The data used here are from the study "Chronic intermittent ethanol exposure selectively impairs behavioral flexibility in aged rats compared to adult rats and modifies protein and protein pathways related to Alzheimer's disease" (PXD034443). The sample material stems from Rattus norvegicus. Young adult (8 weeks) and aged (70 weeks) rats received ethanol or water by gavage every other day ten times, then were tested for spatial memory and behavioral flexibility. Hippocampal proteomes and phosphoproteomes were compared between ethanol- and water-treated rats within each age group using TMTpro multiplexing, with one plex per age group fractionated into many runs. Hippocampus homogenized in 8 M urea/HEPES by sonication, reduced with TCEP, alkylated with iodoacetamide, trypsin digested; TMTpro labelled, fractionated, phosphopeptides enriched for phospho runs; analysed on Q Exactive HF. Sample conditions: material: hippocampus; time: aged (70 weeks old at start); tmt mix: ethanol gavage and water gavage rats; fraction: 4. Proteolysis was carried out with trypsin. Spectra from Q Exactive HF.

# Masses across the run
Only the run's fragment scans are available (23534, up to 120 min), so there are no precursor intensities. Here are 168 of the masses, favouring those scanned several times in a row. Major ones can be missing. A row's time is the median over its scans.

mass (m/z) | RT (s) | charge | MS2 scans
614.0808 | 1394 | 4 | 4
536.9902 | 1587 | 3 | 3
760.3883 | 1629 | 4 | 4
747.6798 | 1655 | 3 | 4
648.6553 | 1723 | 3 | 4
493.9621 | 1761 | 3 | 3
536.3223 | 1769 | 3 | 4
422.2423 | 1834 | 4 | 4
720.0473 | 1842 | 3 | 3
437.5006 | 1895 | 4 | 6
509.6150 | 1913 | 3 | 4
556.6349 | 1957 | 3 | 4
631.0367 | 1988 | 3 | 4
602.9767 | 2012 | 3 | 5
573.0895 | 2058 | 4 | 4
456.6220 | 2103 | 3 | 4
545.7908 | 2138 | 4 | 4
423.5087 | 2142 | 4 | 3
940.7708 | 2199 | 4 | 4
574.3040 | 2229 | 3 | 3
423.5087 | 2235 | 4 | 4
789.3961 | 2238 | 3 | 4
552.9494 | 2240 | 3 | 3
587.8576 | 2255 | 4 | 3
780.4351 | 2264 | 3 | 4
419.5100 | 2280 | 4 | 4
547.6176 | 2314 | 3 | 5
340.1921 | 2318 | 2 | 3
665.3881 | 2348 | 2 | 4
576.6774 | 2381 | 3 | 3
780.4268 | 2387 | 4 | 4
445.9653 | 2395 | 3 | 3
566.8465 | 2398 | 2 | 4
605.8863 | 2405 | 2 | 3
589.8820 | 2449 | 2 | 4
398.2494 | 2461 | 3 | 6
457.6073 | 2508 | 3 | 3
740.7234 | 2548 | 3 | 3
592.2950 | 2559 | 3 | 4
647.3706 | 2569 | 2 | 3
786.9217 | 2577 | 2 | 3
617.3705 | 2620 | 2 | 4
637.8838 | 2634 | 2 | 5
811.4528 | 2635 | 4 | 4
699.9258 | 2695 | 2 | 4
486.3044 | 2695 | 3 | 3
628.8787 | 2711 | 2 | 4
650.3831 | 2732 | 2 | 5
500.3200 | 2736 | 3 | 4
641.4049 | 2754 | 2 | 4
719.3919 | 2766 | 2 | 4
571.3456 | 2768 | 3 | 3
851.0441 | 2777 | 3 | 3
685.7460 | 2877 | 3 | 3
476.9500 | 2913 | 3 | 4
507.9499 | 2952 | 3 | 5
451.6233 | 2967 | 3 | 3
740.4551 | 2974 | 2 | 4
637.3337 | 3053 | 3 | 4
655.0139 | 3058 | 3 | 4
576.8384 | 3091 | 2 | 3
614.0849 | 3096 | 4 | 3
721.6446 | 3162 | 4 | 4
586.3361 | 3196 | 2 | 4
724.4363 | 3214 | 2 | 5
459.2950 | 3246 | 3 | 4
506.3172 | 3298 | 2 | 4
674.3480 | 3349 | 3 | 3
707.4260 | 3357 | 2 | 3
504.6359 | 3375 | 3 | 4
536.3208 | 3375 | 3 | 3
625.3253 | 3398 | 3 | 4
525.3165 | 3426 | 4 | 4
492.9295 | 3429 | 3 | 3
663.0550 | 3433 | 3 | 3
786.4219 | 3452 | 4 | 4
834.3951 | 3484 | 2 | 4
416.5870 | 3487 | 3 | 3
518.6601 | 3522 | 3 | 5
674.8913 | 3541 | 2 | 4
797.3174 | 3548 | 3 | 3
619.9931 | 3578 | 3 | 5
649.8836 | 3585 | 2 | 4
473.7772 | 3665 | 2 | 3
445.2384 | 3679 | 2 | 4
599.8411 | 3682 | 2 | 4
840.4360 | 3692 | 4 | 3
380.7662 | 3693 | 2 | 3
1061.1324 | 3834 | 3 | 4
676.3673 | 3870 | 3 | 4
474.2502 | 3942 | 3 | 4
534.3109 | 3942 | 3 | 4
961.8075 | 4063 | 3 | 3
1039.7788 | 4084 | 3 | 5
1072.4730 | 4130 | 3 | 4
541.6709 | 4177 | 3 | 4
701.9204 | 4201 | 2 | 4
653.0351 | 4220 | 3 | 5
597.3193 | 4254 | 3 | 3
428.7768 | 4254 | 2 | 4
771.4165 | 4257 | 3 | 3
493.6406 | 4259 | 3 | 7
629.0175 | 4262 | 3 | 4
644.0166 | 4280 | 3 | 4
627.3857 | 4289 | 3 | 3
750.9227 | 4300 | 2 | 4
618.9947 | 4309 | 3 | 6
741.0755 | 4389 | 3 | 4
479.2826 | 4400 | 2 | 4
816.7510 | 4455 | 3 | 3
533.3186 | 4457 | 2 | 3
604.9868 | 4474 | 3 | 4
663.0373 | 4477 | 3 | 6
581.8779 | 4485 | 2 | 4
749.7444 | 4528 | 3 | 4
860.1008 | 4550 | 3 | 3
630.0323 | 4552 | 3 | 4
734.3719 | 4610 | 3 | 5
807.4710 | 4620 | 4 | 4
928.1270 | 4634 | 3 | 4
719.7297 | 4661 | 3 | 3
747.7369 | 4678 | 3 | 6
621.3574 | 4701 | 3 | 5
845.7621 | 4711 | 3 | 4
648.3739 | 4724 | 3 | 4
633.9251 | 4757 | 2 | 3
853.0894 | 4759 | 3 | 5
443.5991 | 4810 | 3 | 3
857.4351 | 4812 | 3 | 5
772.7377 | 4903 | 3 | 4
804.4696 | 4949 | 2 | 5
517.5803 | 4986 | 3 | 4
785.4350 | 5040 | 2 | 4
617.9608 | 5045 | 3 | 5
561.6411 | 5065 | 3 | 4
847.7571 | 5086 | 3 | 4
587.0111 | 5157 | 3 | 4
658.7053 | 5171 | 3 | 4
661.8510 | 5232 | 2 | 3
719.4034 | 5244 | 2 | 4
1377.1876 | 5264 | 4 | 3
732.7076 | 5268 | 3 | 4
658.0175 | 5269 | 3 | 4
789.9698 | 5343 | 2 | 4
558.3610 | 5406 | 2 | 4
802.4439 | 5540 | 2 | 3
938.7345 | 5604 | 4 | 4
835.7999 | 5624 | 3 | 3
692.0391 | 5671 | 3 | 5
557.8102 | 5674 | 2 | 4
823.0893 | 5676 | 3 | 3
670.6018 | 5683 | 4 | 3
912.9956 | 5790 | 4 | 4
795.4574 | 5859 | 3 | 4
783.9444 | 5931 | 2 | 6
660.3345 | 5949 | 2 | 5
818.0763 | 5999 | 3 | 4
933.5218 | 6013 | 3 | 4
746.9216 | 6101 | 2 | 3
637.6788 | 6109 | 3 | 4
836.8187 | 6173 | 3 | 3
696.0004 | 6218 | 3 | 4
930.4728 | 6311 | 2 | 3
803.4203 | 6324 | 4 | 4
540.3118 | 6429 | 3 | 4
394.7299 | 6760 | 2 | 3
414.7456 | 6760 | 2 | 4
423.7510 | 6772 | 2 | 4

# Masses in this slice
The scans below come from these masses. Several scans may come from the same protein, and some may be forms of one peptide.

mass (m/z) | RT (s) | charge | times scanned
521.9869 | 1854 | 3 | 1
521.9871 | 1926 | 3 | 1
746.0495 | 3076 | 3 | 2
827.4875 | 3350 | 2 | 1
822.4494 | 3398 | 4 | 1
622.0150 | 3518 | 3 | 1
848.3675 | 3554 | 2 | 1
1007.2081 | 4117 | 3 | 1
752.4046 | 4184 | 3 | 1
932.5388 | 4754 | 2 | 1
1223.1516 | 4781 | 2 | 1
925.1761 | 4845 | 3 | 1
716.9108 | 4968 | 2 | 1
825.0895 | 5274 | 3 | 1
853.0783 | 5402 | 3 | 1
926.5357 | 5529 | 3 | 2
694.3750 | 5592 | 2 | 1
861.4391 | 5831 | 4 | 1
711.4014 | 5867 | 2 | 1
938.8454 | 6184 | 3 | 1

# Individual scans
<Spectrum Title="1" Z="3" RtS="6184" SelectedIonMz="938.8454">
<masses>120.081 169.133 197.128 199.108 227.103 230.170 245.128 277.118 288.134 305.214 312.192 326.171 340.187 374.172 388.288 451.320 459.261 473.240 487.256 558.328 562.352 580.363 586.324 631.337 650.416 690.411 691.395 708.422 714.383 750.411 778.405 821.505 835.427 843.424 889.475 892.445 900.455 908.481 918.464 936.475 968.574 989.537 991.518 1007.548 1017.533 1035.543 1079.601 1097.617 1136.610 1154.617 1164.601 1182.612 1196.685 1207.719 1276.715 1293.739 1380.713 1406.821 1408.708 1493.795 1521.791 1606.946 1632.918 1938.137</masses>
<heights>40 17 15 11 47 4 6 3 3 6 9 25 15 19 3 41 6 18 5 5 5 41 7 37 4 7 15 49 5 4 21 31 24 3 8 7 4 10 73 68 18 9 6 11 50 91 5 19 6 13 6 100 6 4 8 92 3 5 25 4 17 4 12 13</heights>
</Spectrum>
Putative peptide: [TMTpro]-PGGDFGTVFPEIPVEFLQEK[TMTpro]
Estimated probability: 99%
Other possibilities: none
Marked peaks: 451.320: y1, 580.363: y2, 708.422: y3, 821.505: y4, 968.574: y5, 1097.617: y6, 1196.685: y7, 1293.739: y8, 1406.821: y9, 1632.918: y11, 631.337: b4, 778.405: b5, 835.427: b6, 936.475: b7, 1035.543: b8, 1182.612: b9, 1408.708: b11, 1521.791: b12, 562.352: y2-H2O, 690.411: y3-H2O, 691.395: y3-NH3, 1079.601: y6-H2O, 1276.715: y8-NH3, 918.464: b7-H2O, 1017.533: b8-H2O, 1164.601: b9-H2O, 750.411: a5, 908.481: a7, 1007.548: a8, 1154.617: a9, 1380.713: a11, 1493.795: a12, 169.133: PV-CO internal, 197.128: PV internal, 199.108: PE-CO internal, 227.103: PE internal, 245.128: FP internal, 277.118: EF internal, 326.171: PVE internal, 340.187: PEI internal, 374.172: FPE internal, 473.240: VFPE internal, 487.256: FPEI internal, 586.324: PVEFL internal, 714.383: PVEFLQ internal, 120.081: F immonium, 305.214: cleaved tag

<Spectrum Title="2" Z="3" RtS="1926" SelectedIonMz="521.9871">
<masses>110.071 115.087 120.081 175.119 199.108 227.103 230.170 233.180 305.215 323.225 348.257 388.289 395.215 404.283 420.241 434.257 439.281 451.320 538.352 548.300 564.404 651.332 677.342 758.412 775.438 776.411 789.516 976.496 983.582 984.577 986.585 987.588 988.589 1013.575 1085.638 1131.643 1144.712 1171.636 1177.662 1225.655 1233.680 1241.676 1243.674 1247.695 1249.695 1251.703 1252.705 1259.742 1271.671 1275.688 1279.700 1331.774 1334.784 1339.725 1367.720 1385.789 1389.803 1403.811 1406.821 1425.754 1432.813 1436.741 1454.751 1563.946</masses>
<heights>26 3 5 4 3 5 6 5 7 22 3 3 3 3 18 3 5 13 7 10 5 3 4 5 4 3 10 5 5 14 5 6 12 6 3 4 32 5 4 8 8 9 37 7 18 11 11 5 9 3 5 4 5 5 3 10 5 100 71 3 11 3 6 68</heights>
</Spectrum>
Putative peptide: [TMTpro]-N[Deamidated]GAARPQIK[TMTpro]
Estimated probability: 70%
Other possibilities: none
Marked peaks: 451.320: y1, 564.404: y2, 789.516: y4, 1144.712: y8, 420.241: b1, 548.300: b3, 775.438: b5, 758.412: b5-NH3, 1563.946: parent, 305.215: cleaved tag

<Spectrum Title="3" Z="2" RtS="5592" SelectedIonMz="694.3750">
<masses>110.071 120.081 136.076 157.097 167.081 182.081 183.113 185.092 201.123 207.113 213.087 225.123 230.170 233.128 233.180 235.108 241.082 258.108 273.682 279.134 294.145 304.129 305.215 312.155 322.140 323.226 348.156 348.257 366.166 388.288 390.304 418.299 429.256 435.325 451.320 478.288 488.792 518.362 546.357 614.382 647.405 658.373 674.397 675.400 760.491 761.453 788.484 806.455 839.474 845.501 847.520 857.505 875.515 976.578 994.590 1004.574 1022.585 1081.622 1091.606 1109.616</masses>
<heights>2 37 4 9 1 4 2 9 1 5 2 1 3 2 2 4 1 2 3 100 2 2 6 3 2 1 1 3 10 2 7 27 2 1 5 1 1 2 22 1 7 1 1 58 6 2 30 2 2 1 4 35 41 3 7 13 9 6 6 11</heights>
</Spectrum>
Putative peptide: [TMTpro]-IQELSFSPY
Estimated probability: 99%
Other possibilities: none
Marked peaks: 182.081: y1, 279.134: y2, 366.166: y3, 418.299: b1, 546.357: b2, 675.400: b3, 788.484: b4, 875.515: b5, 1022.585: b6, 1109.616: b7, 348.156: y3-H2O, 658.373: b3-NH3, 857.505: b5-H2O, 1004.574: b6-H2O, 1091.606: b7-H2O, 390.304: a1, 518.362: a2, 647.405: a3, 760.491: a4, 847.520: a5, 994.590: a6, 1081.622: a7, 157.097: SP-CO internal, 167.081: SP-H2O internal, 183.113: LS-H2O internal, 185.092: SP internal, 201.123: LS internal, 207.113: SF-CO internal, 235.108: SF internal, 258.108: QE internal, 304.129: SFS-H2O internal, 322.140: SFS internal, 120.081: F immonium, 136.076: Y immonium, 305.215: cleaved tag

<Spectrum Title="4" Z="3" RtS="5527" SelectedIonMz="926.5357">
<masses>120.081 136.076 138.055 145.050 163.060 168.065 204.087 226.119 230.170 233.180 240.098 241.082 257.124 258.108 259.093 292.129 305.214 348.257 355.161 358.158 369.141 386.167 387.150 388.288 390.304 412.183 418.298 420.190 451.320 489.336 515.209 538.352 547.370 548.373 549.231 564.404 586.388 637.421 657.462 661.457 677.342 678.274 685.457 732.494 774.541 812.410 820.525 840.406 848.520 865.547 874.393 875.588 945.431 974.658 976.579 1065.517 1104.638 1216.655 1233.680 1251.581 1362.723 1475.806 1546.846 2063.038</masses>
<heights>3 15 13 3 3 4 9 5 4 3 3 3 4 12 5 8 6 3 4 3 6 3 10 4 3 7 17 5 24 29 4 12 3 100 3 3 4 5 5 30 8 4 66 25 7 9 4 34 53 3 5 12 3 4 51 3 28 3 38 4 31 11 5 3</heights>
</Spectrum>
Putative peptide: [TMTpro]-IAPVYQQEEIAEGAVTILPK[TMTpro]
Estimated probability: 99%
Other possibilities: none
Marked peaks: 451.320: y1, 548.373: y2, 661.457: y3, 774.541: y4, 875.588: y5, 974.658: y6, 418.298: b1, 489.336: b2, 586.388: b3, 685.457: b4, 848.520: b5, 976.579: b6, 1104.638: b7, 1233.680: b8, 1362.723: b9, 1475.806: b10, 1546.846: b11, 1216.655: b8-NH3, 390.304: a1, 657.462: a4, 820.525: a5, 240.098: QE-H2O internal, 241.082: EE-H2O internal, 257.124: QQ internal, 258.108: QE internal, 259.093: EE internal, 292.129: YQ internal, 369.141: QEE-H2O internal, 386.167: QQE internal, 387.150: QEE internal, 420.190: YQQ internal, 515.209: QQEE internal, 549.231: YQQE internal, 136.076: Y immonium, 305.214: cleaved tag

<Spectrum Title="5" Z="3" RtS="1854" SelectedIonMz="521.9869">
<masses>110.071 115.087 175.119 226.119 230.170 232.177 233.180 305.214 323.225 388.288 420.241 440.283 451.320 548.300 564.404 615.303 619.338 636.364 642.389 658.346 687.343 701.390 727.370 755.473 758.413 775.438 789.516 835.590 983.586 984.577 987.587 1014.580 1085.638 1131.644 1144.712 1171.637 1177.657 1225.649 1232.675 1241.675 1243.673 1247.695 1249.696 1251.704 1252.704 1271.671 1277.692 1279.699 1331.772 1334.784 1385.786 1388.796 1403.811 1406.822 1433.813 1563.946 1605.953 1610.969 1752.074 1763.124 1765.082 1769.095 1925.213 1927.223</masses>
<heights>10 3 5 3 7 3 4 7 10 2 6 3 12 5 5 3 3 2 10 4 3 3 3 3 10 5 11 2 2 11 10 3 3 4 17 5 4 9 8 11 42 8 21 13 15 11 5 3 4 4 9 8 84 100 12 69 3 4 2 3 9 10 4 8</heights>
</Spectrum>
Putative peptide: [TMTpro]-N[Deamidated]GAARPQIK[TMTpro]
Estimated probability: 90%
Other possibilities: none
Marked peaks: 451.320: y1, 564.404: y2, 789.516: y4, 1144.712: y8, 420.241: b1, 548.300: b3, 619.338: b4, 775.438: b5, 758.413: b5-NH3, 1563.946: parent, 305.214: cleaved tag

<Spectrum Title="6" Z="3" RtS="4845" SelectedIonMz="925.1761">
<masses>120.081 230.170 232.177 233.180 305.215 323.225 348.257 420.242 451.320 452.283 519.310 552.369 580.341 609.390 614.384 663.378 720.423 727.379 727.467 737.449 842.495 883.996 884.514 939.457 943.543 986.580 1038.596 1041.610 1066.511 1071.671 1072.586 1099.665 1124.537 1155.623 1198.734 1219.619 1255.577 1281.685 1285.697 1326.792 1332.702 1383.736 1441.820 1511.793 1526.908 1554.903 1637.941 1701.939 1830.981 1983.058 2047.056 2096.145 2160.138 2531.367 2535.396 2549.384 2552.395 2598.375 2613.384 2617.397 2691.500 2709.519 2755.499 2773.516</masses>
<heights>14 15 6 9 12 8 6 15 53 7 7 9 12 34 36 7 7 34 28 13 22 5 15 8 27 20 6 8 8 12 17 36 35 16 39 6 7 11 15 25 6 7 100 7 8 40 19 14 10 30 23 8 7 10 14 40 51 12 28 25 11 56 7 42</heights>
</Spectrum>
Putative peptide: none found

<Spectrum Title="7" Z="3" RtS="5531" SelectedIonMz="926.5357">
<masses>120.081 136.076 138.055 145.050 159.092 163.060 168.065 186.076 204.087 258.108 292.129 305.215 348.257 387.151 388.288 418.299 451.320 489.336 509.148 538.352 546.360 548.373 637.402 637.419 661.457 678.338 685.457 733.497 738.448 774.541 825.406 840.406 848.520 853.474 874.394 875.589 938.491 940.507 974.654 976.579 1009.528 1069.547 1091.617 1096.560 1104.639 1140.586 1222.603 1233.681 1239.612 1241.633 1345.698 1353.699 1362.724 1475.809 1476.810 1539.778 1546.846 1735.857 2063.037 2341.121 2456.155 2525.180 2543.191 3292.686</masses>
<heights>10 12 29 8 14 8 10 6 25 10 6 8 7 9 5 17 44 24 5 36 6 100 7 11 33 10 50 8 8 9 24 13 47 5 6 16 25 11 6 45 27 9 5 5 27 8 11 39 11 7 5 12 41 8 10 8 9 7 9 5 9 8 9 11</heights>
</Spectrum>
The same precursor as scan 4 and at about the same time. Shared peaks include that scan's b10, b11, y1, y2, y3, y4, y5 and y6.
Putative peptide: [TMTpro]-IAPVYQQEEIAEGAVTILPK[TMTpro]
Estimated probability: 99%
Other possibilities: none
Marked peaks: 451.320: y1, 548.373: y2, 661.457: y3, 774.541: y4, 875.589: y5, 974.654: y6, 418.299: b1, 489.336: b2, 685.457: b4, 848.520: b5, 976.579: b6, 1104.639: b7, 1233.681: b8, 1362.724: b9, 1475.809: b10, 1546.846: b11, 1345.698: b9-NH3, 258.108: QE internal, 292.129: YQ internal, 387.151: QEE internal, 136.076: Y immonium, 305.215: cleaved tag, 1476.810: b10 isotope
Further peaks fit a co-eluting peptide: [TMTpro]-SNGDFLASSGLWTAESDTWK[TMTpro]/3 at m/z 927.47, with 637.402: y2, 678.338: b4, 738.448: y3, 825.406: b5, 853.474: y4, 938.491: b6, 940.507: y5, 1009.528: b7, 1069.547: y6, 1096.560: b8, 1140.586: y7, 1241.633: y8, 1353.699: b11, 1539.778: b12

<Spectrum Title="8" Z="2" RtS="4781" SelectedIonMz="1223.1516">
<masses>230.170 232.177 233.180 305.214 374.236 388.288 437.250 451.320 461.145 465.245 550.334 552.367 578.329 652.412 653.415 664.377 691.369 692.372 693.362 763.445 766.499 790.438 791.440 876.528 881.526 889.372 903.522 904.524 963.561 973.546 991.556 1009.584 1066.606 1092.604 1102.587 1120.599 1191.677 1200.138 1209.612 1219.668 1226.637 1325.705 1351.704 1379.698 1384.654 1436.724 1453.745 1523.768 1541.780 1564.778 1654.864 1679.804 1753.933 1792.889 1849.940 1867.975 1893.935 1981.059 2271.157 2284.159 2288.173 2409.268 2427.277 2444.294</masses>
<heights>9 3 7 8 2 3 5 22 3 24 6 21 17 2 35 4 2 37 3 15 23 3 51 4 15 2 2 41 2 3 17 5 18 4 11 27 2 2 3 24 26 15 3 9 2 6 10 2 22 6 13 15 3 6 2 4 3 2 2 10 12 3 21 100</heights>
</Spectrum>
Putative peptide: [TMTpro]-C[Carbamidomethyl]INVLSEVC[Carbamidomethyl]GQDITTK[TMTpro]
Estimated probability: 99%
Other possibilities: none
Marked peaks: 451.320: y1, 552.367: y2, 653.415: y3, 766.499: y4, 881.526: y5, 1009.584: y6, 1066.606: y7, 1226.637: y8, 1325.705: y9, 1541.780: y11, 1654.864: y12, 1753.933: y13, 1867.975: y14, 1981.059: y15, 465.245: b1, 578.329: b2, 692.372: b3, 791.440: b4, 904.524: b5, 991.556: b6, 1120.599: b7, 1219.668: b8, 1379.698: b9, 1436.724: b10, 1564.778: b11, 1679.804: b12, 1792.889: b13, 1893.935: b14, 1209.612: y8-NH3, 1523.768: y11-H2O, 973.546: b6-H2O, 1102.587: b7-H2O, 437.250: a1, 550.334: a2, 664.377: a3, 763.445: a4, 876.528: a5, 963.561: a6, 1092.604: a7, 1191.677: a8, 1351.704: a9, 461.145: C[Carbamidomethyl]GQD internal, 305.214: cleaved tag

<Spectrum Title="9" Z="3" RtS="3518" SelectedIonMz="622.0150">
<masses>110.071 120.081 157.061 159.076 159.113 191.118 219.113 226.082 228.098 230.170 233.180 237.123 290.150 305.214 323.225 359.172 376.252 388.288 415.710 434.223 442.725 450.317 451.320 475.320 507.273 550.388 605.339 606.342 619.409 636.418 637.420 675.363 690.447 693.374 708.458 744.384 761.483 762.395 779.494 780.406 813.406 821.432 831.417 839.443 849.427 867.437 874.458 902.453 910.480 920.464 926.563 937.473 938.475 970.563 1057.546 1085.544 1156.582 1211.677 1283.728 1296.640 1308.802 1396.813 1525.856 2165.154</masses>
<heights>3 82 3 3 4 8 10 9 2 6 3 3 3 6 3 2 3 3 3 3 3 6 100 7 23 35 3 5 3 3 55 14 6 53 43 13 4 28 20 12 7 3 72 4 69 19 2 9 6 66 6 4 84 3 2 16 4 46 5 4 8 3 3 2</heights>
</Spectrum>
Putative peptide: [TMTpro]-SDVSSSAFAASVK[TMTpro]
Estimated probability: 99%
Other possibilities: none
Marked peaks: 451.320: y1, 550.388: y2, 637.420: y3, 708.458: y4, 779.494: y5, 926.563: y6, 507.273: b2, 606.342: b3, 693.374: b4, 780.406: b5, 867.437: b6, 938.475: b7, 1085.544: b8, 1156.582: b9, 619.409: y3-H2O, 690.447: y4-H2O, 761.483: y5-H2O, 675.363: b4-H2O, 762.395: b5-H2O, 849.427: b6-H2O, 920.464: b7-H2O, 1296.640: b11-H2O, 839.443: a6, 910.480: a7, 1057.546: a8, 159.076: SA internal, 191.118: AF-CO internal, 219.113: AF internal, 290.150: AFA internal, 120.081: F immonium, 305.214: cleaved tag

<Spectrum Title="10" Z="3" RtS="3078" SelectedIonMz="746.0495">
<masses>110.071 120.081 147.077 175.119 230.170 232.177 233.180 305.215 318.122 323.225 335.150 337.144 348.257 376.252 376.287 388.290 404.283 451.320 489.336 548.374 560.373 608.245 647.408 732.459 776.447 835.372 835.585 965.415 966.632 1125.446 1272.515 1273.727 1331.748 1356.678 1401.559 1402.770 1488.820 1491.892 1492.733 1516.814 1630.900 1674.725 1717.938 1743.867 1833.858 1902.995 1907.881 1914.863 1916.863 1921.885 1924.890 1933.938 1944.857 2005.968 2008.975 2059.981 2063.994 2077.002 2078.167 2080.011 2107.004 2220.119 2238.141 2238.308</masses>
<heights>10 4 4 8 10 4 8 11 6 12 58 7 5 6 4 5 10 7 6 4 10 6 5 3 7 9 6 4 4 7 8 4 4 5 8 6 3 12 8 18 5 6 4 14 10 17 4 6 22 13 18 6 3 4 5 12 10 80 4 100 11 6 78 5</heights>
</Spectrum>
Putative peptide: [TMTpro]-VK[TMTpro]EFC[Carbamidomethyl]ENLSADC[Carbamidomethyl]R
Estimated probability: 90%
Other possibilities: none
Marked peaks: 175.119: y1, 335.150: y2, 608.245: y5, 835.372: y7, 404.283: b1, 318.122: y2-NH3, 376.287: a1, 120.081: F immonium, 305.215: cleaved tag

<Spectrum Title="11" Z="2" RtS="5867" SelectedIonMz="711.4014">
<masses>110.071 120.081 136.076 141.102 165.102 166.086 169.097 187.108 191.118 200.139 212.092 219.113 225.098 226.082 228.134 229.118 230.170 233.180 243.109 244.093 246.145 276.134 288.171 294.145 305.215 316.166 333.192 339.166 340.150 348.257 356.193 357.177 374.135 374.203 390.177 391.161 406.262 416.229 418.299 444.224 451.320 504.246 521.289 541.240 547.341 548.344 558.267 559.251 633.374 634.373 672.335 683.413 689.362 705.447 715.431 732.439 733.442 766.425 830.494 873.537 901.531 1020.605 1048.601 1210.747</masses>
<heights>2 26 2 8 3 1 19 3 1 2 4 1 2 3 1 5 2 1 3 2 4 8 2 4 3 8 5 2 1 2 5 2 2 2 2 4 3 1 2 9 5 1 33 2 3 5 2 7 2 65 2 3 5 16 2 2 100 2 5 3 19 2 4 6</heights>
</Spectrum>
Putative peptide: [TMTpro]-TDLVPAFQNL
Estimated probability: 99%
Other possibilities: none
Marked peaks: 246.145: y2, 374.203: y3, 689.362: y6, 406.262: b1, 521.289: b2, 634.373: b3, 733.442: b4, 830.494: b5, 901.531: b6, 1048.601: b7, 228.134: y2-H2O, 229.118: y2-NH3, 356.193: y3-H2O, 357.177: y3-NH3, 504.246: y4-NH3, 672.335: y6-NH3, 715.431: b4-H2O, 705.447: a4, 873.537: a6, 1020.605: a7, 141.102: PA-CO internal, 169.097: PA internal, 191.118: AF-CO internal, 219.113: AF internal, 243.109: QN internal, 276.134: FQ internal, 316.166: PAF internal, 390.177: FQN internal, 444.224: PAFQ internal, 558.267: PAFQN internal, 120.081: F immonium, 305.215: cleaved tag

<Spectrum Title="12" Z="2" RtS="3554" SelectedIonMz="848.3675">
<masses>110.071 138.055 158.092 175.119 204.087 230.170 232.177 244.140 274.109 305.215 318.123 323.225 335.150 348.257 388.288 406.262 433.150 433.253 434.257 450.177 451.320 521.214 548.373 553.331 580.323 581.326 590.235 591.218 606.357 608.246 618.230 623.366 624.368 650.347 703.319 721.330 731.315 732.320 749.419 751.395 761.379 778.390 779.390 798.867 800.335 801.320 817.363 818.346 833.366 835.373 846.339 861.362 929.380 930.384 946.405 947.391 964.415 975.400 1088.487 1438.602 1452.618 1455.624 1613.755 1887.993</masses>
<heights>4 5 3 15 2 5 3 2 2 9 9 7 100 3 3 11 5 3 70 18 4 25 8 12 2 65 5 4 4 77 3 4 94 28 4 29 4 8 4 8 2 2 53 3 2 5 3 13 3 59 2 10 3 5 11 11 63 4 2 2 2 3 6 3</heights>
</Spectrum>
Compared with scan 10, this peptide measures about 540.41 Da lighter. The peaks in common include that scan's y1, y2, y5 and y7.
Putative peptide: [TMTpro]-EFC[Trioxidation]ENLSADC[Carbamidomethyl]R
Estimated probability: 90%
Other possibilities: none
Marked peaks: 175.119: y1, 335.150: y2, 450.177: y3, 521.214: y4, 608.246: y5, 721.330: y6, 835.373: y7, 964.415: y8, 434.257: b1, 581.326: b2, 732.320: b3, 861.362: b4, 975.400: b5, 1088.487: b6, 158.092: y1-NH3, 318.123: y2-NH3, 433.150: y3-NH3, 590.235: y5-H2O, 591.218: y5-NH3, 703.319: y6-H2O, 817.363: y7-H2O, 818.346: y7-NH3, 946.405: y8-H2O, 947.391: y8-NH3, 406.262: a1, 553.331: a2, 833.366: a4, 305.215: cleaved tag

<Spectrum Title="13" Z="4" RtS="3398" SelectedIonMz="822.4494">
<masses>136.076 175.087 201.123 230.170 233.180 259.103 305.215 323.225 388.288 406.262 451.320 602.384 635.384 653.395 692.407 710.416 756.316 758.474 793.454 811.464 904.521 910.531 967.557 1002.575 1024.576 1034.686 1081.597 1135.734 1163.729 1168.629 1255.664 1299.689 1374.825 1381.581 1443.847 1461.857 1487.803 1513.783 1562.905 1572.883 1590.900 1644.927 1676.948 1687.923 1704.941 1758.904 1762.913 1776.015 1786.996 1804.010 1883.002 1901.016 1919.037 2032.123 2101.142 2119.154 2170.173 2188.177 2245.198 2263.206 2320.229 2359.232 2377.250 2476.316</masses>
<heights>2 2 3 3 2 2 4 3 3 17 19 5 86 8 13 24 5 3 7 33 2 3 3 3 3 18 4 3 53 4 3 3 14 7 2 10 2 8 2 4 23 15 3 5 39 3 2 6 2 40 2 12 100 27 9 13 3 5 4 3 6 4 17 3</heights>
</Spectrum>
Putative peptide: none found

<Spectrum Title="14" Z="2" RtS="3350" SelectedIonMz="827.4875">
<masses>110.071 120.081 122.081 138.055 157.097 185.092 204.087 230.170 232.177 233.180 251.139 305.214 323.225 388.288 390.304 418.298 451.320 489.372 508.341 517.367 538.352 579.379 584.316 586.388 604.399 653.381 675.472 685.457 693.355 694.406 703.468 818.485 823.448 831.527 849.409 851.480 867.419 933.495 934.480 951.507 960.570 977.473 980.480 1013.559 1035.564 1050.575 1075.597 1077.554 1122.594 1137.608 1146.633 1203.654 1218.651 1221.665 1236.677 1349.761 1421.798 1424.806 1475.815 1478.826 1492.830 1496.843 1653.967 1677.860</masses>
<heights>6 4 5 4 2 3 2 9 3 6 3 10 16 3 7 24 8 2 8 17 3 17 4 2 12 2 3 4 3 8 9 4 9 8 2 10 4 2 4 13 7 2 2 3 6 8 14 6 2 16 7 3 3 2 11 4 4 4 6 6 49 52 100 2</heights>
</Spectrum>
Putative peptide: [TMTpro]-LVSVQEDAGK[TMTpro]
Estimated probability: 99%
Other possibilities: none
Marked peaks: 451.320: y1, 508.341: y2, 579.379: y3, 694.406: y4, 823.448: y5, 951.507: y6, 1050.575: y7, 1137.608: y8, 1236.677: y9, 418.298: b1, 517.367: b2, 604.399: b3, 703.468: b4, 831.527: b5, 960.570: b6, 1075.597: b7, 1146.633: b8, 1203.654: b9, 933.495: y6-H2O, 934.480: y6-NH3, 586.388: b3-H2O, 685.457: b4-H2O, 390.304: a1, 489.372: a2, 675.472: a4, 818.485: parent-H2O++, 1653.967: parent, 305.214: cleaved tag

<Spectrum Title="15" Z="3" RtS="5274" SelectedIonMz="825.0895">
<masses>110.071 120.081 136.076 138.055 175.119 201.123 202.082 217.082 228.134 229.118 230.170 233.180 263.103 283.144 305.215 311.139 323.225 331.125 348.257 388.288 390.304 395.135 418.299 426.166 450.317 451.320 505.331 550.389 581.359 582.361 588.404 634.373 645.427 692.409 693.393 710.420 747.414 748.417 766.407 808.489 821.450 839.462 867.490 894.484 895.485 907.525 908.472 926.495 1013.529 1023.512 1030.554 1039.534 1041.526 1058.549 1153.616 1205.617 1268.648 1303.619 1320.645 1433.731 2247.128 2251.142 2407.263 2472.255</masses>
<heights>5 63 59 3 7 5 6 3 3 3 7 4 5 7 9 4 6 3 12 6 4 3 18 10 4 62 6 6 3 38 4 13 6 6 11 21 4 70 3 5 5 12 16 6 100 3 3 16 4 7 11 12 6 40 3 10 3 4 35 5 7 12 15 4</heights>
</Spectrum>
Putative peptide: [TMTpro]-ISENFYFDLNSEQMK[TMTpro]
Estimated probability: 99%
Other possibilities: none
Marked peaks: 451.320: y1, 582.361: y2, 710.420: y3, 839.462: y4, 926.495: y5, 1153.616: y7, 1268.648: y8, 418.299: b1, 505.331: b2, 634.373: b3, 748.417: b4, 895.485: b5, 1058.549: b6, 1205.617: b7, 1320.645: b8, 1433.731: b9, 692.409: y3-H2O, 693.393: y3-NH3, 821.450: y4-H2O, 1023.512: y6-NH3, 1041.526: b6-NH3, 1303.619: b8-NH3, 390.304: a1, 867.490: a5, 1030.554: a6, 201.123: DL-CO internal, 202.082: NS internal, 217.082: SE internal, 228.134: LN internal, 229.118: DL internal, 263.103: FD internal, 283.144: FY-CO internal, 311.139: FY internal, 331.125: SEN internal, 426.166: YFD internal, 120.081: F immonium, 136.076: Y immonium, 305.215: cleaved tag

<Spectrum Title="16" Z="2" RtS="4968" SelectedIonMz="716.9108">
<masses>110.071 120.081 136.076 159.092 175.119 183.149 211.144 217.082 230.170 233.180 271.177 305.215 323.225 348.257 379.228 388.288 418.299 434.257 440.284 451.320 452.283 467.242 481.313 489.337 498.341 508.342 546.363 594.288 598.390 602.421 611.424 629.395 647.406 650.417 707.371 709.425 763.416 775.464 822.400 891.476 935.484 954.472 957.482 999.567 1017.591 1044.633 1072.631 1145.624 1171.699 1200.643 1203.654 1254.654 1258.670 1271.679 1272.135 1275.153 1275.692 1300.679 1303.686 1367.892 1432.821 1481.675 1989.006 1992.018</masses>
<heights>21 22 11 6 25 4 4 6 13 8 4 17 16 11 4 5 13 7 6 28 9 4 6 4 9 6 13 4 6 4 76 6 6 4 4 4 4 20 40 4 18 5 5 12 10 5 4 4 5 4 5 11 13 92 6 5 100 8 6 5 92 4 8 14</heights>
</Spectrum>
Putative peptide: [TMTpro]-EC[Carbamidomethyl]LDLPLLR
Estimated probability: 99%
Other possibilities: none
Marked peaks: 175.119: y1, 498.341: y4, 611.424: y5, 999.567: y8, 434.257: b1, 594.288: b2, 707.371: b3, 822.400: b4, 935.484: b5, 1145.624: b7, 271.177: y2-NH3, 481.313: y4-NH3, 709.425: y6-NH3, 1432.821: parent, 305.215: cleaved tag

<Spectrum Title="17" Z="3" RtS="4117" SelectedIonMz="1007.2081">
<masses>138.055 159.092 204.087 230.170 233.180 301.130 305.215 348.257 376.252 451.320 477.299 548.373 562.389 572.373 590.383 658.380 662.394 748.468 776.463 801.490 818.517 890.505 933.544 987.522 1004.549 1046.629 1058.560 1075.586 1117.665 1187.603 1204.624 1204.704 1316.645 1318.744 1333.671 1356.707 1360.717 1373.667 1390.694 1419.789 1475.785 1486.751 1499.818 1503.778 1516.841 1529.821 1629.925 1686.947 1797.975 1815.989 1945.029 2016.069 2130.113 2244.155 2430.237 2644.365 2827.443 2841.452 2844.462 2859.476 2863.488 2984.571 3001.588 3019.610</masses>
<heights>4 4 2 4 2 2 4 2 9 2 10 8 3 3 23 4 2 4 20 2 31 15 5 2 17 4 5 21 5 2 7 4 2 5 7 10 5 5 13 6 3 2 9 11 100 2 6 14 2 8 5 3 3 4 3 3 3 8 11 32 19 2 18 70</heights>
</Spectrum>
Putative peptide: [TMTpro]-ATLWNNAEEGLPTNSALDNRPK[TMTpro]
Estimated probability: 99%
Other possibilities: none
Marked peaks: 451.320: y1, 548.373: y2, 818.517: y4, 933.544: y5, 1046.629: y6, 1117.665: y7, 1204.704: y8, 1318.744: y9, 1419.789: y10, 1516.841: y11, 1629.925: y12, 1686.947: y13, 1815.989: y14, 1945.029: y15, 2016.069: y16, 2130.113: y17, 2244.155: y18, 2430.237: y19, 2644.365: y21, 376.252: b1, 477.299: b2, 590.383: b3, 776.463: b4, 890.505: b5, 1004.549: b6, 1075.586: b7, 1204.624: b8, 1333.671: b9, 1390.694: b10, 1503.778: b11, 801.490: y4-NH3, 1499.818: y11-NH3, 1797.975: y14-H2O, 572.373: b3-H2O, 987.522: b6-NH3, 1058.560: b7-NH3, 1187.603: b8-NH3, 1316.645: b9-NH3, 1373.667: b10-NH3, 1486.751: b11-NH3, 348.257: a1, 562.389: a3, 748.468: a4, 1475.785: a11, 3019.610: parent, 301.130: WN internal, 159.092: W immonium, 305.215: cleaved tag

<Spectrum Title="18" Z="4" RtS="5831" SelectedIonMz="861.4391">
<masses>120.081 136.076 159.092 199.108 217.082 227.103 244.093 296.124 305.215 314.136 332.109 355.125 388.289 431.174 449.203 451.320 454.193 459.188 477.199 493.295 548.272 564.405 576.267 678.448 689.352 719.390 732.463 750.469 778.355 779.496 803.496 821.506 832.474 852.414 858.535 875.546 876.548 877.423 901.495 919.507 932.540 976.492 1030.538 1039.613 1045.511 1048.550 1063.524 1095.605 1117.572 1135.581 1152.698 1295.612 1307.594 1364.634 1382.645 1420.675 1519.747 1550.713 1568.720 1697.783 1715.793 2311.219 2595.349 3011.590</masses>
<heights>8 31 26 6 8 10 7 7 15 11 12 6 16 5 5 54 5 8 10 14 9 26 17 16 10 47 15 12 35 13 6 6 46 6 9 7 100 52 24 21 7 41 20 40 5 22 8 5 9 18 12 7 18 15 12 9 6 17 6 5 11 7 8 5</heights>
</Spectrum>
Putative peptide: [TMTpro]-TSPELSESC[Carbamidomethyl]SWFPESYVIYPTNLK[TMTpro]
Estimated probability: 99%
Other possibilities: none
Marked peaks: 451.320: y1, 564.405: y2, 678.448: y3, 779.496: y4, 876.548: y5, 1039.613: y6, 1152.698: y7, 493.295: b2, 719.390: b4, 832.474: b5, 919.507: b6, 1048.550: b7, 1135.581: b8, 1295.612: b9, 1382.645: b10, 1568.720: b11, 1715.793: b12, 858.535: y5-H2O, 901.495: b6-H2O, 1030.538: b7-H2O, 1117.572: b8-H2O, 1364.634: b10-H2O, 1550.713: b11-H2O, 1697.783: b12-H2O, 199.108: PT internal, 217.082: SE internal, 227.103: PE internal, 296.124: SPE-H2O internal, 314.136: SPE internal, 477.199: PESY internal, 576.267: PESYV internal, 689.352: PESYVI internal, 120.081: F immonium, 136.076: Y immonium, 159.092: W immonium, 305.215: cleaved tag

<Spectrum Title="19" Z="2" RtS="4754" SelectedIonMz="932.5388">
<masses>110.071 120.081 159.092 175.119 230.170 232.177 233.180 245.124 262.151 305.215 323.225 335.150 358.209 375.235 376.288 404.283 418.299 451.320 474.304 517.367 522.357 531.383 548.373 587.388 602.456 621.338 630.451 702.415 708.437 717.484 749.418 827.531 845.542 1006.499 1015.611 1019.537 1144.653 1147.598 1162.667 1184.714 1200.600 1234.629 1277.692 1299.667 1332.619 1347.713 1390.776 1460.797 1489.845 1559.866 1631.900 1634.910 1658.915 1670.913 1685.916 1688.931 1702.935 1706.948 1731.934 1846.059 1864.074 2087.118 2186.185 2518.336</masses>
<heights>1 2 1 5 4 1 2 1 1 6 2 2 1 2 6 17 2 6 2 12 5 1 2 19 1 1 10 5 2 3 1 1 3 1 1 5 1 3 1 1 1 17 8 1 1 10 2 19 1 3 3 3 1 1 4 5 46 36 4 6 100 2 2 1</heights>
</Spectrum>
Putative peptide: [TMTpro]-VLISQSTEDIVLSR
Estimated probability: 99%
Other possibilities: none
Marked peaks: 175.119: y1, 262.151: y2, 375.235: y3, 474.304: y4, 587.388: y5, 702.415: y6, 1019.537: y9, 1147.598: y10, 1234.629: y11, 1347.713: y12, 1460.797: y13, 404.283: b1, 517.367: b2, 630.451: b3, 717.484: b4, 845.542: b5, 1162.667: b8, 1277.692: b9, 1390.776: b10, 1489.845: b11, 245.124: y2-NH3, 358.209: y3-NH3, 827.531: b5-H2O, 1015.611: b7-H2O, 1144.653: b8-H2O, 376.288: a1, 602.456: a3, 1864.074: parent, 305.215: cleaved tag

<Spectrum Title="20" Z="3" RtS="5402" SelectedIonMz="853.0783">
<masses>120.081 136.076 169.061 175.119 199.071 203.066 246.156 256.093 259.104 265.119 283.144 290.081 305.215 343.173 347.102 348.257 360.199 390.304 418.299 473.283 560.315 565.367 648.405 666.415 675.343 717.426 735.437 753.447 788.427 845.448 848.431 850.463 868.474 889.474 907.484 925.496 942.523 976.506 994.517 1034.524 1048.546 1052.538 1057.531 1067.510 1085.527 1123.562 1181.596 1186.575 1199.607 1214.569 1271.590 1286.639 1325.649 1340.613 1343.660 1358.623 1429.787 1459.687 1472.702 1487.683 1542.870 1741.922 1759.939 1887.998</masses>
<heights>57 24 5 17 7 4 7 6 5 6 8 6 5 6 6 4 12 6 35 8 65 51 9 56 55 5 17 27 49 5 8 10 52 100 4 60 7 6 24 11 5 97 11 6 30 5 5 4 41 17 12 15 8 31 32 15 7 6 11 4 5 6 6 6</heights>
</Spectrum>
Putative peptide: [TMTpro]-LFTSDGC[Carbamidomethyl]EGSFYTLDSLNAR
Estimated probability: 99%
Other possibilities: none
Marked peaks: 175.119: y1, 246.156: y2, 360.199: y3, 473.283: y4, 560.315: y5, 675.343: y6, 788.427: y7, 889.474: y8, 1052.538: y9, 1199.607: y10, 1286.639: y11, 1343.660: y12, 1472.702: y13, 418.299: b1, 565.367: b2, 666.415: b3, 753.447: b4, 868.474: b5, 925.496: b6, 1085.527: b7, 1214.569: b8, 1271.590: b9, 1358.623: b10, 343.173: y3-NH3, 1034.524: y9-H2O, 1181.596: y10-H2O, 1325.649: y12-H2O, 648.405: b3-H2O, 735.437: b4-H2O, 850.463: b5-H2O, 907.484: b6-H2O, 1067.510: b7-H2O, 1340.613: b10-H2O, 1487.683: b11-H2O, 390.304: a1, 1057.531: a7, 1186.575: a8, 203.066: SD internal, 265.119: YT internal, 290.081: C[Carbamidomethyl]E internal, 347.102: GC[Carbamidomethyl]E internal, 120.081: F immonium, 136.076: Y immonium, 305.215: cleaved tag

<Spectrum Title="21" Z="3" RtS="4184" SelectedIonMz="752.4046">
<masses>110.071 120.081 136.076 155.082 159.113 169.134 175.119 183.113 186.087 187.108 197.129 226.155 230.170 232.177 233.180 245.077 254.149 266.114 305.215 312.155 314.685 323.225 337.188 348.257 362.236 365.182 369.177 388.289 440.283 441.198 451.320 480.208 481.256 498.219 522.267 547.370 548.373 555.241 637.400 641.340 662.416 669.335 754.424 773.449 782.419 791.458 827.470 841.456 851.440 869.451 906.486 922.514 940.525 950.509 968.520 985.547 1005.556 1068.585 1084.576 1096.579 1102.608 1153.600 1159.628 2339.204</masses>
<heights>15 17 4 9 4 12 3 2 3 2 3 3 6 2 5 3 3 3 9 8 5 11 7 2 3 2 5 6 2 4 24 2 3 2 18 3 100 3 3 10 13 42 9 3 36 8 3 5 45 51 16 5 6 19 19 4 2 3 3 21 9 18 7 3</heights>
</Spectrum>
Putative peptide: [TMTpro]-GC[Carbamidomethyl]FLSVQGPVDENPK[TMTpro]
Estimated probability: 99%
Other possibilities: none
Marked peaks: 451.320: y1, 548.373: y2, 662.416: y3, 791.458: y4, 906.486: y5, 1005.556: y6, 1102.608: y7, 1159.628: y8, 362.236: b1, 522.267: b2, 669.335: b3, 782.419: b4, 869.451: b5, 968.520: b6, 1096.579: b7, 1153.600: b8, 773.449: y4-H2O, 851.440: b5-H2O, 950.509: b6-H2O, 641.340: a3, 754.424: a4, 841.456: a5, 940.525: a6, 1068.585: a7, 155.082: GP internal, 159.113: SV-CO internal, 169.134: PV-CO internal, 186.087: QG internal, 187.108: SV internal, 197.129: PV internal, 245.077: DE internal, 254.149: GPV internal, 312.155: PVD internal, 369.177: GPVD internal, 441.198: PVDE internal, 555.241: PVDEN internal, 120.081: F immonium, 305.215: cleaved tag

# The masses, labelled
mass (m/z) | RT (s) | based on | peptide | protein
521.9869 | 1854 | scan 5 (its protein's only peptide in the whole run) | [TMTpro]-N[Deamidated]GAARPQIK[TMTpro] | Smpd3 (rests on one peptide)
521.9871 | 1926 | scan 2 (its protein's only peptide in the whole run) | [TMTpro]-N[Deamidated]GAARPQIK[TMTpro] (uncertain) | Smpd3, if the peptide is right (rests on one peptide)
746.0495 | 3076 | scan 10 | [TMTpro]-VK[TMTpro]EFC[Carbamidomethyl]ENLSADC[Carbamidomethyl]R | Ppp2r1a
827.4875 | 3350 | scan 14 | [TMTpro]-LVSVQEDAGK[TMTpro] | Pikfyve
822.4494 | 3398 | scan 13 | unknown | -
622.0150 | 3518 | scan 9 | [TMTpro]-SDVSSSAFAASVK[TMTpro] | Htt
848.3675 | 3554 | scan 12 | [TMTpro]-EFC[Trioxidation]ENLSADC[Carbamidomethyl]R | Ppp2r1a
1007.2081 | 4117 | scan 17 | [TMTpro]-ATLWNNAEEGLPTNSALDNRPK[TMTpro] | Pikfyve
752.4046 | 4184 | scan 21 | [TMTpro]-GC[Carbamidomethyl]FLSVQGPVDENPK[TMTpro] | Scaper
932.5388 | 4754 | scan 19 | [TMTpro]-VLISQSTEDIVLSR | Htt
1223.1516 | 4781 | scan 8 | [TMTpro]-C[Carbamidomethyl]INVLSEVC[Carbamidomethyl]GQDITTK[TMTpro] | Ppp2r1a
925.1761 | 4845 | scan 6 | unknown | -
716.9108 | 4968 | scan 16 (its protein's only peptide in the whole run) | [TMTpro]-EC[Carbamidomethyl]LDLPLLR | Sytl2 (rests on one peptide)
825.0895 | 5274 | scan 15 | [TMTpro]-ISENFYFDLNSEQMK[TMTpro] | Dock7
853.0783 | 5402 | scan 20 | [TMTpro]-LFTSDGC[Carbamidomethyl]EGSFYTLDSLNAR | Htt
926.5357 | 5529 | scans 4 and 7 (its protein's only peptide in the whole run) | [TMTpro]-IAPVYQQEEIAEGAVTILPK[TMTpro] | Grm8 (rests on one peptide)
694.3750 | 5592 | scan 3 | [TMTpro]-IQELSFSPY | Htt
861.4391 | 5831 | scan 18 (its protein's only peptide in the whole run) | [TMTpro]-TSPELSESC[Carbamidomethyl]SWFPESYVIYPTNLK[TMTpro] | Ttl (rests on one peptide)
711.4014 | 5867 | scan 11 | [TMTpro]-TDLVPAFQNL | Ppp2r1a
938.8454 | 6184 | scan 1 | [TMTpro]-PGGDFGTVFPEIPVEFLQEK[TMTpro] | Htt

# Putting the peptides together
- Scans 1, 3, 9, 19 and 20: 5 peptides of Huntingtin (Htt, P51111). These scans cover residues 429-441, 1653-1675, 1773-1792 and 2392-2411 of its 3110 residues.
- Scans 8, 10, 11 and 12: 4 peptides of Protein phosphatase 2 scaffold subunit A alpha (Ppp2r1a, A0ABK0LN53). These scans cover residues 285-294, 310-322 and 508-523 of its 593 residues.
- Scans 14 and 17: 2 peptides of 1-phosphatidylinositol 3-phosphate 5-kinase (Pikfyve, A0A8I5YBG1). These scans cover residues 321-330 and 1721-1742 of its 2129 residues.